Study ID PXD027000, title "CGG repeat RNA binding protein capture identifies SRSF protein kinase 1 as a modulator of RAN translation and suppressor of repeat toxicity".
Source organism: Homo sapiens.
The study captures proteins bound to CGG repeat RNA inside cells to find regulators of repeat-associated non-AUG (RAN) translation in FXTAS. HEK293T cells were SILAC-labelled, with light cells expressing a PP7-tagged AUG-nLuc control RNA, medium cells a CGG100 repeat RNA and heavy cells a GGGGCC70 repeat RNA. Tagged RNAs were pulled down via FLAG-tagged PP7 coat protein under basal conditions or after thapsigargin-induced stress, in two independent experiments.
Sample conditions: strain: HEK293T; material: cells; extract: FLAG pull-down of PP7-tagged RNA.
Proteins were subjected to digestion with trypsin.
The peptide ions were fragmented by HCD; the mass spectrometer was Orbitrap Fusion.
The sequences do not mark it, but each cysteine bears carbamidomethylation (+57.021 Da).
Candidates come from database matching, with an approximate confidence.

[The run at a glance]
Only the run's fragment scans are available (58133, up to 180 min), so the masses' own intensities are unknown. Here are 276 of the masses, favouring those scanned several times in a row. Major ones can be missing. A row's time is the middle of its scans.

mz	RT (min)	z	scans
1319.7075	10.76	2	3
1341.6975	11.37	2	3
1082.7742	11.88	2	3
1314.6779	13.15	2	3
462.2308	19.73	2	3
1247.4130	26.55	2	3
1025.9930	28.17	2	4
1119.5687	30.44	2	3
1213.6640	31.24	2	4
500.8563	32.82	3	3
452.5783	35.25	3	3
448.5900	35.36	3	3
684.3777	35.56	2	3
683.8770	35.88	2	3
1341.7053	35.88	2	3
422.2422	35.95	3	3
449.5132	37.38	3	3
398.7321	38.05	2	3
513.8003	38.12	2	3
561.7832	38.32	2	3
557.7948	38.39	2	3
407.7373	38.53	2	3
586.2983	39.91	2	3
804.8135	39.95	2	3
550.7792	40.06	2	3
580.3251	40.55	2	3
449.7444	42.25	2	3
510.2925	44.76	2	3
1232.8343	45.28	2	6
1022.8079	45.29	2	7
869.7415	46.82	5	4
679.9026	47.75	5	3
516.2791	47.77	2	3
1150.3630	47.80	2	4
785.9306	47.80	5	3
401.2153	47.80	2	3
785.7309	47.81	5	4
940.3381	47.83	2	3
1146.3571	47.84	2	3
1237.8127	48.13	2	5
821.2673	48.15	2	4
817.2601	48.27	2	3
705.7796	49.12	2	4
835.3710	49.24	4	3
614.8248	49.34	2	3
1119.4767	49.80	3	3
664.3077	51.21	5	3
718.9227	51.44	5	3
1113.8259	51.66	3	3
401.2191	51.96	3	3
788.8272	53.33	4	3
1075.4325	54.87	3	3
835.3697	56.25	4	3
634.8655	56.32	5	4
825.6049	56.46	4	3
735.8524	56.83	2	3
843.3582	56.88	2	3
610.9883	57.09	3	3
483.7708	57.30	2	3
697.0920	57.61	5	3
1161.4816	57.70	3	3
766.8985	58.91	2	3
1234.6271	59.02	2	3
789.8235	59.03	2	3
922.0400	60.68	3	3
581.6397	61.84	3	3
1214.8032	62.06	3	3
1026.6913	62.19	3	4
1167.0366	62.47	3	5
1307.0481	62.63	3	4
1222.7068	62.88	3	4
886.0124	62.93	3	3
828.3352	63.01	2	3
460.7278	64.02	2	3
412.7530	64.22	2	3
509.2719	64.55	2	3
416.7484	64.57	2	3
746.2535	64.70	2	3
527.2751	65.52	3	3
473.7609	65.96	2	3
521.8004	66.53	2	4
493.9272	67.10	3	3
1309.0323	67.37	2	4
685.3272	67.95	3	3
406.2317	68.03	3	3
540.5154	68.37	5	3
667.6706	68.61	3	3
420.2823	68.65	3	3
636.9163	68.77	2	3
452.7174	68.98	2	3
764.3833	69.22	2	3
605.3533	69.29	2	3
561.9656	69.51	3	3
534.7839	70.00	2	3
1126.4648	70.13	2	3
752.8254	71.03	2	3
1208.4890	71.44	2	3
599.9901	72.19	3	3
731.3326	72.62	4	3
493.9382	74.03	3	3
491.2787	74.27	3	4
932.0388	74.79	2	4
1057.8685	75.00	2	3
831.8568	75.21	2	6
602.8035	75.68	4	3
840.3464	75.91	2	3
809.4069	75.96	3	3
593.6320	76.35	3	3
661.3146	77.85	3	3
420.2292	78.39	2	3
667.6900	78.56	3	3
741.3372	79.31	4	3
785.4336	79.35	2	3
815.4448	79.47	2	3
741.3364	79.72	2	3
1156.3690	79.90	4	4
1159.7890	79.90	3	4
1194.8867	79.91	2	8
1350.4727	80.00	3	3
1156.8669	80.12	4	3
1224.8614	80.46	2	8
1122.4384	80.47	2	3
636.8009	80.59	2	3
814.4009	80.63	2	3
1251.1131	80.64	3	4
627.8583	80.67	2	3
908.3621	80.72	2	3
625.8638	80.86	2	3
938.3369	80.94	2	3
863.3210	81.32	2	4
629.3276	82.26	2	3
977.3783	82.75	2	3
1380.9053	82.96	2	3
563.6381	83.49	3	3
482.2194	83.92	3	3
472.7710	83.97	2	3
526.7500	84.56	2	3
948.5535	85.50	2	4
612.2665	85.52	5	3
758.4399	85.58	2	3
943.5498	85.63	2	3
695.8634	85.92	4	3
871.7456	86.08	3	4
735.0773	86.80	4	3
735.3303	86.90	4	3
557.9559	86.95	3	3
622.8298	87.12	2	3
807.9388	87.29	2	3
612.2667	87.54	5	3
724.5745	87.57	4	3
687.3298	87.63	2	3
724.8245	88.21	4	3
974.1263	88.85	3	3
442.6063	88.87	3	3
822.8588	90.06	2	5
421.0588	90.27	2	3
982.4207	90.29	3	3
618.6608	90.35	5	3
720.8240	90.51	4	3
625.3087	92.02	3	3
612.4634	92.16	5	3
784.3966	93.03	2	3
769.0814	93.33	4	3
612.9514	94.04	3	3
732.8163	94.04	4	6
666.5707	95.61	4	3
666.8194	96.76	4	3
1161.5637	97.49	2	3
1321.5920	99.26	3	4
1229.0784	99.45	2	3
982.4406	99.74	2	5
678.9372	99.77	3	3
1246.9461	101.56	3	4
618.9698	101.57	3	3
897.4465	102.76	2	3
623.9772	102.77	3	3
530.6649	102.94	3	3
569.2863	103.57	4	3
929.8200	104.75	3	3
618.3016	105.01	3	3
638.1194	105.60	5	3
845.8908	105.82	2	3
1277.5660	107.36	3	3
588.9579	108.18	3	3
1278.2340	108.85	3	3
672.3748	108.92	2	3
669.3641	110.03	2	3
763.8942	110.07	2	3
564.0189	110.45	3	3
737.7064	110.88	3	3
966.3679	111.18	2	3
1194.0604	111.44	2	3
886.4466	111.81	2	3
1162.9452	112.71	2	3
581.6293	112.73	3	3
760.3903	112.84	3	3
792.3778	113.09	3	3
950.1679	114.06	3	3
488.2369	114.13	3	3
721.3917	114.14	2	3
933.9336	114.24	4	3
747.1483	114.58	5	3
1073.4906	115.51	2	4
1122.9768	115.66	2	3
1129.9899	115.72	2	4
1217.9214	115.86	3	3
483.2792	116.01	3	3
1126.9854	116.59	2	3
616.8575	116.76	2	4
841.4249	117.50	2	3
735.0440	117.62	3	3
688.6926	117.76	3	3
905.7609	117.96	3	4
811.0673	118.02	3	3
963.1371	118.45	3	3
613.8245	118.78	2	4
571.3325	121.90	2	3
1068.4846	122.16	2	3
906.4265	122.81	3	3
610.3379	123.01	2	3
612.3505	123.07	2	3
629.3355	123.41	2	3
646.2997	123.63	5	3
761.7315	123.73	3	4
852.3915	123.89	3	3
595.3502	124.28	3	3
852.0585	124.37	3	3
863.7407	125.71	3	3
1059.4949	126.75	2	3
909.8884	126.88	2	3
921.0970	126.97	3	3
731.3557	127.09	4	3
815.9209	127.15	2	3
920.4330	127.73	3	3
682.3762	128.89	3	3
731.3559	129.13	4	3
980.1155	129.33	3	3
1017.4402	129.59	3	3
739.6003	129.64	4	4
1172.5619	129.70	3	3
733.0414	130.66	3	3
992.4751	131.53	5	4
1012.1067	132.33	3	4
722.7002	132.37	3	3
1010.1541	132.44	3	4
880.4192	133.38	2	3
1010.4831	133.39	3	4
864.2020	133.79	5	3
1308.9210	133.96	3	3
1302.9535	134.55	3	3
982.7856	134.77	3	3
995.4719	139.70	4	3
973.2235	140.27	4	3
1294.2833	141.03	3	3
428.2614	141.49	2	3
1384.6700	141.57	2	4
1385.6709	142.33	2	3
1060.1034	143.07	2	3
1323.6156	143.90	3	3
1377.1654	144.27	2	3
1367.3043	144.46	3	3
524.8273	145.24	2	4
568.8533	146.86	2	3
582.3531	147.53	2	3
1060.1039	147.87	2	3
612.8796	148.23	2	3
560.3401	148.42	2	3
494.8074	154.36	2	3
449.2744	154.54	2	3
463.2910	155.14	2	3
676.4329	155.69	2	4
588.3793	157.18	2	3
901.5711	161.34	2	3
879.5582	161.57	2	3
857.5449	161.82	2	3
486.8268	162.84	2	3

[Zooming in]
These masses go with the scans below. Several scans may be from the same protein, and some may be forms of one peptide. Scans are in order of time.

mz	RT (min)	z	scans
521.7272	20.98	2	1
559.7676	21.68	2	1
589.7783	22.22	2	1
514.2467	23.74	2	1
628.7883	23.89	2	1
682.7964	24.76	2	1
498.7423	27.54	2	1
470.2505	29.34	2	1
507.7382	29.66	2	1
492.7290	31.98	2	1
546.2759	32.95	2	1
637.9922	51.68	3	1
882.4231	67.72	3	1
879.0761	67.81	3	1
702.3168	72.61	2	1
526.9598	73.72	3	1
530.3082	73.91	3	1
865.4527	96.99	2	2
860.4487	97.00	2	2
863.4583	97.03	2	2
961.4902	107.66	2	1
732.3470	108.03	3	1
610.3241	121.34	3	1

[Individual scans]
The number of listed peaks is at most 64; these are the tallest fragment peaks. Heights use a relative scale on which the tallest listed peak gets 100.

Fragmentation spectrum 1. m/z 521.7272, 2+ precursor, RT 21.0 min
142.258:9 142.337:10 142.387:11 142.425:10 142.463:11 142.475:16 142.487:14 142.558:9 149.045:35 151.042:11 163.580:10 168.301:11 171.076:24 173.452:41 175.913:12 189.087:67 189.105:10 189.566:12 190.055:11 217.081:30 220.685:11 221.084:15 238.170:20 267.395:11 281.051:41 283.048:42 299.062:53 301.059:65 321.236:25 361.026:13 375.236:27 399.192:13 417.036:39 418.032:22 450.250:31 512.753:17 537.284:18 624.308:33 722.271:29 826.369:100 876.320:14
Ion assignments:
- 238.170: y2
- 450.250: y4
- 537.284: y5
- 624.308: y6
- 826.369: y8
- 217.081: b2
- 189.087: a2
Top hit: SESDSSPDSK[+4.0251] (99%)

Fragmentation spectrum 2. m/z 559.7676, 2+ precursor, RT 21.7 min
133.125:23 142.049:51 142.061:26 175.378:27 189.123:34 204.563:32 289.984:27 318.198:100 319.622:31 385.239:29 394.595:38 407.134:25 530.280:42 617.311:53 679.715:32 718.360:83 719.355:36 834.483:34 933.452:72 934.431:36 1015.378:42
Ion assignments:
- 318.198: y2
- 530.280: y4
- 617.311: y5
- 718.360: y6
- 933.452: y8
Top hit: GQSQTSPDHR[+6.0201] (99%)

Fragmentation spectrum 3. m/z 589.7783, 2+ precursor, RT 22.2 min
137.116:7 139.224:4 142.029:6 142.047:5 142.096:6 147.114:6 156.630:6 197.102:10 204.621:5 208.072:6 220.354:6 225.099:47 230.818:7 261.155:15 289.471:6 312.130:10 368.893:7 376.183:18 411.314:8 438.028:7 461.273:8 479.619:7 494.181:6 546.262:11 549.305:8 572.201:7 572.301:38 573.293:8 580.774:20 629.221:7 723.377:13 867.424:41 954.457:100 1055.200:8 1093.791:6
Ion assignments:
- 549.305: y5
- 723.377: y7
- 867.424: y9
- 954.457: y10
- 546.262: y11^2+
- 225.099: b2
- 312.130: b3
- 197.102: a2
- 580.774: precursor-H2O^2+
Top hit: SHSGSSSPSPSR[+6.0201] (90%)

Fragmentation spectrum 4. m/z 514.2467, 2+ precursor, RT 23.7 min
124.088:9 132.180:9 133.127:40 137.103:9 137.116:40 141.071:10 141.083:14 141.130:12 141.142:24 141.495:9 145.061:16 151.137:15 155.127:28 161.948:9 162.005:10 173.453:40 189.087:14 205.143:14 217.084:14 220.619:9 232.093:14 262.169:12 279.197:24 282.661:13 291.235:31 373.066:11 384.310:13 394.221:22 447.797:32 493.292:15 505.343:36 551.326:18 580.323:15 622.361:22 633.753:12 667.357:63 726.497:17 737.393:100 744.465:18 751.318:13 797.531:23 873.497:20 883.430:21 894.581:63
Ion assignments:
- 151.137: y1
- 279.197: y2
- 394.221: y3
- 493.292: y4
- 580.323: y5
- 667.357: y6
- 883.430: y8
- 145.061: b2
- 232.093: b3
- 133.127: y1-H2O
- 262.169: y2-NH3
Top hit: SGSESSVDQK[+4.0251] (99%)

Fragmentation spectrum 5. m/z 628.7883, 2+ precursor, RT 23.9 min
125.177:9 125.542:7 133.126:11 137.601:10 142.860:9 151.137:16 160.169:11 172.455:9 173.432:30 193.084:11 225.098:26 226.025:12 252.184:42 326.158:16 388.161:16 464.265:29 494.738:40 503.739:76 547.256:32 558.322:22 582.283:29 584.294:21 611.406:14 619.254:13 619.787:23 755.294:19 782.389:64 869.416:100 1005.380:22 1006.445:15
Ion assignments:
- 151.137: y1
- 252.184: y2
- 464.265: y4
- 782.389: y8
- 869.416: y9
- 503.739: y10^2+
- 547.256: y11^2+
- 388.161: b3
- 619.254: b6
- 1005.380: b10
- 133.126: y1-H2O
- 494.738: y10-H2O^2+
- 619.787: precursor-H2O^2+
- 225.098: internal SH
Top hit: YSHSGSSSPDTK[+4.0251] (99%)

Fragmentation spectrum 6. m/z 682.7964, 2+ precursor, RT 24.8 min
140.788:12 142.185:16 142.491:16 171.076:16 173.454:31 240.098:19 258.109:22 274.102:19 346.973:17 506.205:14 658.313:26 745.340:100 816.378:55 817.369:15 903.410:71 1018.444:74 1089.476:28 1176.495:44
Ion assignments:
- 658.313: y6
- 745.340: y7
- 816.378: y8
- 903.410: y9
- 1018.444: y10
- 1089.476: y11
- 1176.495: y12
- 171.076: b2-H2O
- 258.109: b3-H2O
- 274.102: internal SAD
Top hit: STSADSASSSDTSR[+6.0201] (99%)

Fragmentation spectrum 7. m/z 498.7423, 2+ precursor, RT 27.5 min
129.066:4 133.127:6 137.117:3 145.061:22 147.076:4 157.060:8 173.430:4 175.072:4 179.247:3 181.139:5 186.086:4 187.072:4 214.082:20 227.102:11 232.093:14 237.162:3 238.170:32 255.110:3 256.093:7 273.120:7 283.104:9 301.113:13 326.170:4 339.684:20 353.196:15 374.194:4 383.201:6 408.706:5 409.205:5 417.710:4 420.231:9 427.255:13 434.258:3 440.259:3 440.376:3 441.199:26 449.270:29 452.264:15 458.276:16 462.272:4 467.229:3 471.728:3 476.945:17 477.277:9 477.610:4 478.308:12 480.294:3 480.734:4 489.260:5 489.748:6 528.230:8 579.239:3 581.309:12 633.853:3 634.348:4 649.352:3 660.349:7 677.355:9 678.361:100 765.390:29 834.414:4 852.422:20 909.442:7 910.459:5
Ion assignments:
- 238.170: y2
- 353.196: y3
- 452.264: y4
- 581.309: y5
- 678.361: y6
- 339.684: y6^2+
- 765.390: y7
- 383.201: y7^2+
- 852.422: y8
- 909.442: y9
- 145.061: b2
- 232.093: b3
- 133.127: y1-H2O
- 434.258: y4-H2O
- 660.349: y6-H2O
- 374.194: y7-H2O^2+
- 834.414: y8-H2O
- 417.710: y8-H2O^2+
- 214.082: b3-H2O
- 301.113: b4-H2O
- 147.076: internal SS-CO
- 157.060: internal SS-H2O
- 175.072: internal SS
- 227.102: internal PE
- 326.170: internal PEV
- 441.199: internal PEVD
- 528.230: internal PEVDS
Top hit: SGSSPEVDSK[+4.0251] (99%)

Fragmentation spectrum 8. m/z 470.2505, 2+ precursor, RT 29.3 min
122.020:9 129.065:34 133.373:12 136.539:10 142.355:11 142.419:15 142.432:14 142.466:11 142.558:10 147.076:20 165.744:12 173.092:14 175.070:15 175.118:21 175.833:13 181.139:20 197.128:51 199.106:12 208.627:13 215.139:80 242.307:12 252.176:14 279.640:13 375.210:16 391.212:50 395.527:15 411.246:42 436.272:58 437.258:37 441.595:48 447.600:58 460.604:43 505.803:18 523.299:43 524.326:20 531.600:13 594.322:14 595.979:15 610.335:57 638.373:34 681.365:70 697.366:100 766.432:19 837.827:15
Ion assignments:
- 436.272: y4
- 523.299: y5
- 610.335: y6
- 697.366: y7
- 215.139: a2
Top hit: EISSSPTSK[+4.0251] (99%)

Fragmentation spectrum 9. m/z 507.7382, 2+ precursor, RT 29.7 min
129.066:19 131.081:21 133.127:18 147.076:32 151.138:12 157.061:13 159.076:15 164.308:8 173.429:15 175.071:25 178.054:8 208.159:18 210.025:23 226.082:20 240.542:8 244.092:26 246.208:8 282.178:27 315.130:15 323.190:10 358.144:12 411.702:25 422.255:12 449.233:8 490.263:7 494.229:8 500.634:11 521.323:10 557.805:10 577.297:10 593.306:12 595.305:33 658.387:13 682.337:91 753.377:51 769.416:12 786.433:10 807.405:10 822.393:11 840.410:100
Ion assignments:
- 151.138: y1
- 282.178: y2
- 595.305: y5
- 682.337: y6
- 753.377: y7
- 840.410: y8
- 175.071: b2
- 133.127: y1-H2O
- 490.263: y4-H2O
- 577.297: y5-H2O
- 822.393: y8-H2O
- 411.702: y8-H2O^2+
- 157.061: b2-H2O
- 244.092: b3-H2O
- 315.130: b4-H2O
- 147.076: a2
- 131.081: internal SA-CO
- 159.076: internal SA
- 358.144: internal PEM
Top hit: SSSASSPEMK[+4.0251] (99%)

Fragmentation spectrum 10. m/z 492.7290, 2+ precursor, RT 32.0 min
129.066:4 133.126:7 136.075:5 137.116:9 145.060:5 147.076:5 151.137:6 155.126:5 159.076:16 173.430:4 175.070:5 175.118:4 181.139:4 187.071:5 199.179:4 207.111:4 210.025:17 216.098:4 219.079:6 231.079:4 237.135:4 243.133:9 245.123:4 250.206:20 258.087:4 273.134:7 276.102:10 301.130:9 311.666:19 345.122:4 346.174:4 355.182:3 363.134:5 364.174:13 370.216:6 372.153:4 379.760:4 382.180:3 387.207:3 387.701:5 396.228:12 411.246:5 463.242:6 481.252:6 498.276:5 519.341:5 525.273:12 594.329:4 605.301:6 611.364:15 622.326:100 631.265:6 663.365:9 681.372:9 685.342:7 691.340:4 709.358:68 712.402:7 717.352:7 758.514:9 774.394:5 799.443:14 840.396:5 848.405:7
Ion assignments:
- 181.139: y1
- 396.228: y3
- 525.273: y4
- 622.326: y5
- 311.666: y5^2+
- 709.358: y6
- 355.182: y6^2+
- 840.396: y7
- 145.060: b2
- 276.102: b3
- 363.134: b4
- 605.301: y5-NH3
- 691.340: y6-H2O
- 346.174: y6-H2O^2+
- 258.087: b3-H2O
- 345.122: b4-H2O
- 216.098: internal QS
- 219.079: internal MS
Top hit: SGMSPEQSR[+6.0201] (99%)

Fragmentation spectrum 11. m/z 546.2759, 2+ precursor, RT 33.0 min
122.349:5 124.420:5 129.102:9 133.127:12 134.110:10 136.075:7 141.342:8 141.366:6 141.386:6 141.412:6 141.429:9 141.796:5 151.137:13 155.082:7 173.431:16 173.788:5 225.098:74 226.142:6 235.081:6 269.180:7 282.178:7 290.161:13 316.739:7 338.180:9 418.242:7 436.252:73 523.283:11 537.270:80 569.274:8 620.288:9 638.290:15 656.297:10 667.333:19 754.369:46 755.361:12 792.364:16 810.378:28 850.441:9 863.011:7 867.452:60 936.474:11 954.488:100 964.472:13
Ion assignments:
- 151.137: y1
- 282.178: y2
- 436.252: y4
- 523.283: y5
- 667.333: y7
- 754.369: y8
- 867.452: y9
- 954.488: y10
- 225.098: b2
- 338.180: b3
- 569.274: b6
- 656.297: b7
- 810.378: b9
- 133.127: y1-H2O
- 134.110: y1-NH3
- 418.242: y4-H2O
- 936.474: y10-H2O
- 638.290: b7-H2O
- 792.364: b9-H2O
- 537.270: precursor-H2O^2+
- 155.082: internal PG
Top hit: HSLSGSSPGMK[+4.0251] (99%)

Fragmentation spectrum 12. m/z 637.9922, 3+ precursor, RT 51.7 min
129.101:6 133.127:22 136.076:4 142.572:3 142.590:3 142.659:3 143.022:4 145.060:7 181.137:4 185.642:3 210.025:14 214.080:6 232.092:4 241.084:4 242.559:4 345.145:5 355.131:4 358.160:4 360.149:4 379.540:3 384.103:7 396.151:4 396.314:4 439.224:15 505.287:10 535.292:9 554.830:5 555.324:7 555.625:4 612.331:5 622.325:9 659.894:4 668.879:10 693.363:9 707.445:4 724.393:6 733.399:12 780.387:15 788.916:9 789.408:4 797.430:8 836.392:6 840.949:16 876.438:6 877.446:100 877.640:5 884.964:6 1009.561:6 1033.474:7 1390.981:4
Ion assignments:
- 181.137: y1
- 535.292: y4
- 622.325: y5
- 693.363: y6
- 780.387: y7
- 877.446: y8
- 439.224: y8^2+
- 1009.561: y9
- 505.287: y9^2+
- 554.830: y10^2+
- 612.331: y11^2+
- 668.879: y12^2+
- 733.399: y13^2+
- 797.430: y14^2+
- 840.949: y15^2+
- 145.060: b2
- 232.092: b3
- 724.393: y13-H2O^2+
- 788.916: y14-NH3^2+
- 214.080: b3-H2O
- 358.160: internal ELD
- 360.149: internal GSSQ
Top hit: SGSSQELDVK[+4.0251]PSASPQER[+6.0201] (99%)

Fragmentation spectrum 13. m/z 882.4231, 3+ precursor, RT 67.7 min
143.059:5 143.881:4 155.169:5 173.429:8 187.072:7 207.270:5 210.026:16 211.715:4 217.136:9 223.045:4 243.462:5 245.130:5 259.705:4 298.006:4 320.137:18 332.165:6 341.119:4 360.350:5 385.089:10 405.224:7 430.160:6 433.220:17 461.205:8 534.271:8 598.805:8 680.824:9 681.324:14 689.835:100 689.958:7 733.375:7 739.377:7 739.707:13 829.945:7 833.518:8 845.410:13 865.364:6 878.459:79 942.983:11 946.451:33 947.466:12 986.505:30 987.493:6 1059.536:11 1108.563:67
Ion assignments:
- 829.945: y16^2+
- 878.459: y17^2+
- 942.983: y18^2+
- 986.505: y19^2+
- 1108.563: y21^2+
- 187.072: b2
- 430.160: b5
- 332.165: internal PFS
- 461.205: internal PFSE
Top hit: GEGDAPFSEPGTTSTQR[+6.0201]PSSPETATK[+4.0251] (60%)

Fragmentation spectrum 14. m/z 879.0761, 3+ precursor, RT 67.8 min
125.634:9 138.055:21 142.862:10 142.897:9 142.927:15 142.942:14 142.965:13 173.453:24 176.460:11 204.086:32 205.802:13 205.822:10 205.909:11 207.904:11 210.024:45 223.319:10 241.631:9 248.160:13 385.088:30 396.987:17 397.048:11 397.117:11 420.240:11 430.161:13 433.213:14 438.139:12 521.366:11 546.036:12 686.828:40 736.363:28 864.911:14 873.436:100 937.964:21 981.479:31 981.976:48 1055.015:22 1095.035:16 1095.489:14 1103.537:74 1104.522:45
Ion assignments:
- 248.160: y2
- 420.240: y4
- 873.436: y17^2+
- 937.964: y18^2+
- 981.479: y19^2+
- 1055.015: y20^2+
- 1103.537: y21^2+
- 430.161: b5
- 686.828: y13-NH3^2+
- 864.911: y17-NH3^2+
- 1095.035: y21-NH3^2+
- 981.976: y19^2+ 13C
Top hit: GEGDAPFSEPGTTSTQRPSSPETATK (90%)

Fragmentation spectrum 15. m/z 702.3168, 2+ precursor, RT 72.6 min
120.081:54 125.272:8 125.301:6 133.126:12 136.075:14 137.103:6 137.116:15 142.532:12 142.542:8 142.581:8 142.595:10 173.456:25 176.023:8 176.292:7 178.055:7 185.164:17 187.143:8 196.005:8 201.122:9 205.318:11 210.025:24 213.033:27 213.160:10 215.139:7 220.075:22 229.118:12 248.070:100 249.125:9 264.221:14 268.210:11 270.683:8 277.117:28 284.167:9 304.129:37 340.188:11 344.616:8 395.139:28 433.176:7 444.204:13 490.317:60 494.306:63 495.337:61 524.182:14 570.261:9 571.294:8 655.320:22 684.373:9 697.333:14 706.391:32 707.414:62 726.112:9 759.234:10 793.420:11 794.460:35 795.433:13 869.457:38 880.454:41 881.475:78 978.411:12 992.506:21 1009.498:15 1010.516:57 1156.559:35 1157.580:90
Ion assignments:
- 268.210: y2
- 494.306: y4
- 706.391: y6
- 793.420: y7
- 880.454: y8
- 1009.498: y9
- 1156.559: y10
- 248.070: b2
- 395.139: b3
- 524.182: b4
- 137.116: y1-H2O
- 220.075: a2
- 340.188: internal PEL
- 120.081: Imm-F
Top hit: SCFESSPDPELK[+8.0142] (99%)

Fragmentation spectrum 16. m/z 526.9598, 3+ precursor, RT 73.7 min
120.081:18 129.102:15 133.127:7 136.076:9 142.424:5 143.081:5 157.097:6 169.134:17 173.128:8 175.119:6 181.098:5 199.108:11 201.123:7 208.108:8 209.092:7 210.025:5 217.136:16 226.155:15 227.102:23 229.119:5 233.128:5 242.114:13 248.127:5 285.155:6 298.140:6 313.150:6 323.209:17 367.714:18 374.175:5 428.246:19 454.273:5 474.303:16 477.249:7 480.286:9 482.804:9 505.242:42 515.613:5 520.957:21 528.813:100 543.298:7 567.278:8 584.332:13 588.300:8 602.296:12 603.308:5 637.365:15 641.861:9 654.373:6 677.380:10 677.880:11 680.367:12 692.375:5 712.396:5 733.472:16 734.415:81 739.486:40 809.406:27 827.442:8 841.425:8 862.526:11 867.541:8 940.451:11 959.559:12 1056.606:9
Ion assignments:
- 175.119: y1
- 474.303: y4
- 637.365: y5
- 734.415: y6
- 367.714: y6^2+
- 959.559: y8
- 480.286: y8^2+
- 528.813: y9^2+
- 641.861: y11^2+
- 428.246: y11^3+
- 677.380: y12^2+
- 584.332: y10-H2O^2+
- 208.108: b2-H2O
- 209.092: b2-NH3
- 505.242: b5-H2O
- 602.296: b6-H2O
- 827.442: b8-H2O
- 520.957: precursor-H2O^3+
- 173.128: internal SL-CO
- 199.108: internal PE-CO
- 201.123: internal SL
- 226.155: internal PK
- 227.102: internal PE
- 298.140: internal APE
- 323.209: internal PPK
- 136.076: Imm-Y
- 677.880: y12^2+ 13C
Top hit: QPAPEPPKPYSLVR (99%)

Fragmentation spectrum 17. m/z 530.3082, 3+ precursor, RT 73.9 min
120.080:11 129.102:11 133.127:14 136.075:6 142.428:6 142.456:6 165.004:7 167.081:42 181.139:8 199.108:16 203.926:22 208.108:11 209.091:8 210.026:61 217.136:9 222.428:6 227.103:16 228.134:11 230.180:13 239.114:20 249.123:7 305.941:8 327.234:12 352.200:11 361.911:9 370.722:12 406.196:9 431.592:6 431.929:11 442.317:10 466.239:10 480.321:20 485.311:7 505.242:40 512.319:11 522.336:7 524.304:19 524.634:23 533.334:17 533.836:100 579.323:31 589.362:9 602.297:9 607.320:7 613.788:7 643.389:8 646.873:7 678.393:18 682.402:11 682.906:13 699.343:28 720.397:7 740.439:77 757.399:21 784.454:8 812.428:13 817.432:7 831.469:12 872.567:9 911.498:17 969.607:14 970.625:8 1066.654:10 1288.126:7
Against scan 16, this peptide measures about 10.05 Da heavier. Moved by the same mass, divided by the ion's charge: scan 16's y8 to 969.607, y8^2+ to 485.311, y9^2+ to 533.836, y11^2+ to 646.873, y11^3+ to 431.592.
Ion assignments:
- 181.139: y1
- 480.321: y4
- 643.389: y5
- 740.439: y6
- 370.722: y6^2+
- 872.567: y7
- 969.607: y8
- 485.311: y8^2+
- 1066.654: y9
- 533.836: y9^2+
- 646.873: y11^2+
- 431.592: y11^3+
- 682.402: y12^2+
- 589.362: y10-H2O^2+
- 208.108: b2-H2O
- 209.091: b2-NH3
- 505.242: b5-H2O
- 602.297: b6-H2O
- 699.343: b7-H2O
- 831.469: b8-H2O
- 524.304: precursor-H2O^3+
- 524.634: precursor-NH3^3+
- 199.108: internal PE-CO
- 227.103: internal PE
- 230.180: internal PK[+4.0251]
- 327.234: internal PPK[+4.0251]
- 136.075: Imm-Y
- 682.906: y12^2+ 13C
Top hit: QPAPEPPK[+4.0251]PYSLVR[+6.0201] (99%)

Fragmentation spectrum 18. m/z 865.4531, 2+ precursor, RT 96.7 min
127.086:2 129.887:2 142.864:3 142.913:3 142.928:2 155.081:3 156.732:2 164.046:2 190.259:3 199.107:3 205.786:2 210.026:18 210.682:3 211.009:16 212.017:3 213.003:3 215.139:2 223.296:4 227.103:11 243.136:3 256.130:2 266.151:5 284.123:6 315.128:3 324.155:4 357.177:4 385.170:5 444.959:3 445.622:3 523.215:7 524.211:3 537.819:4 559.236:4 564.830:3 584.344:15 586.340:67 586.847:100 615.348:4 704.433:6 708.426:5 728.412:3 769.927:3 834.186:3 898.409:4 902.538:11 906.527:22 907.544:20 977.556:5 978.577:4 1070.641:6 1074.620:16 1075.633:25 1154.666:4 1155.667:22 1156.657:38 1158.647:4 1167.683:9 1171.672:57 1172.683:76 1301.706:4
Ion assignments:
- 708.426: y6
- 906.527: y8
- 1074.620: y10
- 537.819: y10^2+
- 1171.672: y11
- 586.340: y11^2+
- 559.236: b6
- 315.128: b4-H2O
- 256.130: internal TGP
- 266.151: internal PPA
- 284.123: internal GPE
- 324.155: internal PEP
- 385.170: internal TGPE
- 1172.683: y11 13C
Top hit: SSTGPEPPAPTPLLAER[+10.0083] (70%)

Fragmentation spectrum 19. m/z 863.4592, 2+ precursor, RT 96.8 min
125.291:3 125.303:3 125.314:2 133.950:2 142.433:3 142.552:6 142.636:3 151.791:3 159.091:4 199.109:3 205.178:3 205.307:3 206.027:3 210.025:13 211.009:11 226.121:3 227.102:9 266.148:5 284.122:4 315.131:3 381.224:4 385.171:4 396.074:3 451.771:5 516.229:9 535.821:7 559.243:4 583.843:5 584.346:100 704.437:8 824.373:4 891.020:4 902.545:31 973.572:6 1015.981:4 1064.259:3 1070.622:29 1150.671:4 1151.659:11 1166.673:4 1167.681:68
Ion assignments:
- 381.224: y3
- 704.437: y6
- 902.545: y8
- 451.771: y8^2+
- 973.572: y9
- 1070.622: y10
- 535.821: y10^2+
- 1167.681: y11
- 584.346: y11^2+
- 559.243: b6
- 824.373: b9
- 1150.671: y11-NH3
- 315.131: b4-H2O
- 199.109: internal PT
- 227.102: internal PE
- 266.148: internal PPA
- 284.122: internal GPE
- 385.171: internal TGPE
Top hit: SSTGPEPPAPTPLLAER[+6.0201] (90%)

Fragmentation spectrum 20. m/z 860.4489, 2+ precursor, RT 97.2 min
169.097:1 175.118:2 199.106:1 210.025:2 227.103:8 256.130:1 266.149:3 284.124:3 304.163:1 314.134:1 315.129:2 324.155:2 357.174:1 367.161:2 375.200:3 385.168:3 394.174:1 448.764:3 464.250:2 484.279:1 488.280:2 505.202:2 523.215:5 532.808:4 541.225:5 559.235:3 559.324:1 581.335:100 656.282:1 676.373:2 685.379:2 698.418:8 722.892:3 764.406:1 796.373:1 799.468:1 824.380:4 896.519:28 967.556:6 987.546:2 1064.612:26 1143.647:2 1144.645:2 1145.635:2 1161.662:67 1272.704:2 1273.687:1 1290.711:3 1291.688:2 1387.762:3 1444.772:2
Against scan 19, the neutral mass is about 6.02 Da lighter. Shared peaks include that scan's b6 and b9. Moved by the same mass, divided by the ion's charge: scan 19's y3 to 375.200, y6 to 698.418, y8 to 896.519, y8^2+ to 448.764, y9 to 967.556.
Ion assignments:
- 175.118: y1
- 304.163: y2
- 375.200: y3
- 488.280: y4
- 698.418: y6
- 799.468: y7
- 896.519: y8
- 448.764: y8^2+
- 967.556: y9
- 484.279: y9^2+
- 1064.612: y10
- 532.808: y10^2+
- 1161.662: y11
- 581.335: y11^2+
- 1290.711: y12
- 1387.762: y13
- 1444.772: y14
- 722.892: y14^2+
- 559.235: b6
- 656.282: b7
- 824.380: b9
- 1143.647: y11-H2O
- 1144.645: y11-NH3
- 1272.704: y12-H2O
- 1273.687: y12-NH3
- 685.379: y13-H2O^2+
- 764.406: y15-H2O^2+
- 315.129: b4-H2O
- 541.225: b6-H2O
- 169.097: internal PA
- 199.106: internal PT
- 227.103: internal PE
- 256.130: internal TGP
- 266.149: internal PPA
- 284.124: internal GPE
- 324.155: internal PEP
- 464.250: internal PPAPT
Top hit: SSTGPEPPAPTPLLAER (99%)

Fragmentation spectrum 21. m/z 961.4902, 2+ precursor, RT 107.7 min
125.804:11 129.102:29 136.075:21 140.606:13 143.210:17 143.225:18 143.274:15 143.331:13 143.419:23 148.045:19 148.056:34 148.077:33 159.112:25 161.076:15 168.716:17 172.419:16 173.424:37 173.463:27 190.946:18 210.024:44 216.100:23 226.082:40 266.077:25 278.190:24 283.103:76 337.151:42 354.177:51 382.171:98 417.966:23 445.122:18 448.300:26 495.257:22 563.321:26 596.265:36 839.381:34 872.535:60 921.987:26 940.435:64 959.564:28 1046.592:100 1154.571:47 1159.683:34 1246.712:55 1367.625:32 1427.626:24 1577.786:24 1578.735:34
Ion assignments:
- 278.190: y2
- 448.300: y4
- 563.321: y5
- 872.535: y8
- 959.564: y9
- 1046.592: y10
- 1159.683: y11
- 1246.712: y12
Top hit: AGMSSNQSISSPVLDAVPR[+6.0201] (90%)

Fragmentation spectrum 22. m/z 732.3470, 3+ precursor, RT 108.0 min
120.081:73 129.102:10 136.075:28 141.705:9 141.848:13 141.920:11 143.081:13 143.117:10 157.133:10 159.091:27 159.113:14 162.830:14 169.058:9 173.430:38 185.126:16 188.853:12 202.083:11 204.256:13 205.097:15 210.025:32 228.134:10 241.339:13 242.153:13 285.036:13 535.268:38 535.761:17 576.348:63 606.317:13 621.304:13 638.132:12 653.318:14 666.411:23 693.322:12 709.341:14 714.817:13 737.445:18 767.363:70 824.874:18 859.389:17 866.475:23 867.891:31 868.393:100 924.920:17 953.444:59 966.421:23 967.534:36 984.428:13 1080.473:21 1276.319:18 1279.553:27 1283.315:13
Ion assignments:
- 185.126: y1
- 576.348: y4
- 535.268: y9^2+
- 767.363: y13^2+
- 824.874: y14^2+
- 868.393: y15^2+
- 953.444: y17^2+
- 143.081: b2
- 859.389: y15-H2O^2+
- 205.097: internal FG
- 120.081: Imm-F
- 136.075: Imm-Y
Top hit: AAFGISDSYVDGSSFDPQR[+10.0083]R[+10.0083] (90%)

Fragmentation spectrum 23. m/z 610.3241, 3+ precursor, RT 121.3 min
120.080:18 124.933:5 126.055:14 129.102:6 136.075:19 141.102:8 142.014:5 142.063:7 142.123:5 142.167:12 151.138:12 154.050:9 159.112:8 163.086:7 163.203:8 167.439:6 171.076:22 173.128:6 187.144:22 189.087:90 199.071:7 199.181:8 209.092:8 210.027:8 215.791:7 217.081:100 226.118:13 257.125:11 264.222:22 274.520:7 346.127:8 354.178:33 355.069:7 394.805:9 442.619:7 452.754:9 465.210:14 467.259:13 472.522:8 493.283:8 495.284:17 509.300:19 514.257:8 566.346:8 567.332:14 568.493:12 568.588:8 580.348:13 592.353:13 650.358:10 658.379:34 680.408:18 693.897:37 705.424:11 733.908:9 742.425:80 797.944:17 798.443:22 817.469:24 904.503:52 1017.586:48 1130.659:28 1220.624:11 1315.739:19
Ion assignments:
- 151.138: y1
- 264.222: y2
- 567.332: y5
- 680.408: y6
- 817.469: y7
- 904.503: y8
- 452.754: y8^2+
- 1017.586: y9
- 509.300: y9^2+
- 1130.659: y10
- 1315.739: y12
- 658.379: y12^2+
- 693.897: y13^2+
- 742.425: y14^2+
- 495.284: y14^3+
- 217.081: b2
- 346.127: b3
- 733.908: y14-NH3^2+
- 797.944: y15-H2O^2+
- 199.071: b2-H2O
- 189.087: a2
- 226.118: internal PAG
- 257.125: internal AGQ
- 354.178: internal PAGQ
- 467.259: internal PAGQI
- 580.348: internal PAGQIL
- 798.443: y15-H2O^2+ 13C
Top hit: SEEPAGQILSHLSSELK[+4.0251] (99%)

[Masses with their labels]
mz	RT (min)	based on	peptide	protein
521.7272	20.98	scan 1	SESDSSPDSK[+4.0251]	SRRM2
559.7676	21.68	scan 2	GQSQTSPDHR[+6.0201]	SRRM2
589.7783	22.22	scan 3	SHSGSSSPSPSR[+6.0201]	SRRM2
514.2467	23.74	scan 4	SGSESSVDQK[+4.0251]	SRRM2
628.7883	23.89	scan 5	YSHSGSSSPDTK[+4.0251]	SRRM2
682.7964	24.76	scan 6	STSADSASSSDTSR[+6.0201]	SRRM2
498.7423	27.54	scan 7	SGSSPEVDSK[+4.0251]	SRRM2
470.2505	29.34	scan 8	EISSSPTSK[+4.0251]	SRRM2
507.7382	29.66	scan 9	SSSASSPEMK[+4.0251]	SRRM2
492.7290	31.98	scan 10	SGMSPEQSR[+6.0201]	SRRM2
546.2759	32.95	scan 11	HSLSGSSPGMK[+4.0251]	SRRM2
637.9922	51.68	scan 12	SGSSQELDVK[+4.0251]PSASPQER[+6.0201]	SRRM2
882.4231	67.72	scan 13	GEGDAPFSEPGTTSTQR[+6.0201]PSSPETATK[+4.0251] (uncertain)	SRRM2, if the peptide is right
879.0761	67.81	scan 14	GEGDAPFSEPGTTSTQRPSSPETATK	SRRM2
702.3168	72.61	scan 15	SCFESSPDPELK[+8.0142]	SRRM2
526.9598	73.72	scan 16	QPAPEPPKPYSLVR	SRRM2
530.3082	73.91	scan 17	QPAPEPPK[+4.0251]PYSLVR[+6.0201]	SRRM2
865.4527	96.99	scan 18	SSTGPEPPAPTPLLAER[+10.0083] (uncertain)	SRRM2, if the peptide is right
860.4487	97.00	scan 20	SSTGPEPPAPTPLLAER	SRRM2
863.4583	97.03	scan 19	SSTGPEPPAPTPLLAER[+6.0201]	SRRM2
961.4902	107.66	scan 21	AGMSSNQSISSPVLDAVPR[+6.0201]	SRRM2
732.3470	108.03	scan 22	AAFGISDSYVDGSSFDPQR[+10.0083]R[+10.0083]	SRRM2
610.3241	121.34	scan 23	SEEPAGQILSHLSSELK[+4.0251]	SRRM2

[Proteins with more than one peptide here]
- Scans 1, 2, 3, 4, 5, 6, 7, 8, 9, 10, 11, 12, 14, 15, 16, 17, 19, 20, 21, 22 and 23: 19 peptides of Serine/arginine repetitive matrix protein 2 (SRRM2, Q9UQ35). These scans cover residues 137-156, 162-175, 263-276, 304-329, 357-373, 452-460, 871-882, 929-940, 967-978, 1059-1068, 1129-1137, 1245-1261, 1394-1412, 1419-1428, 1457-1467, 1517-1526, 1539-1566 and 1579-1588 of its 2752 residues. Scans 13 and 18 may belong here too.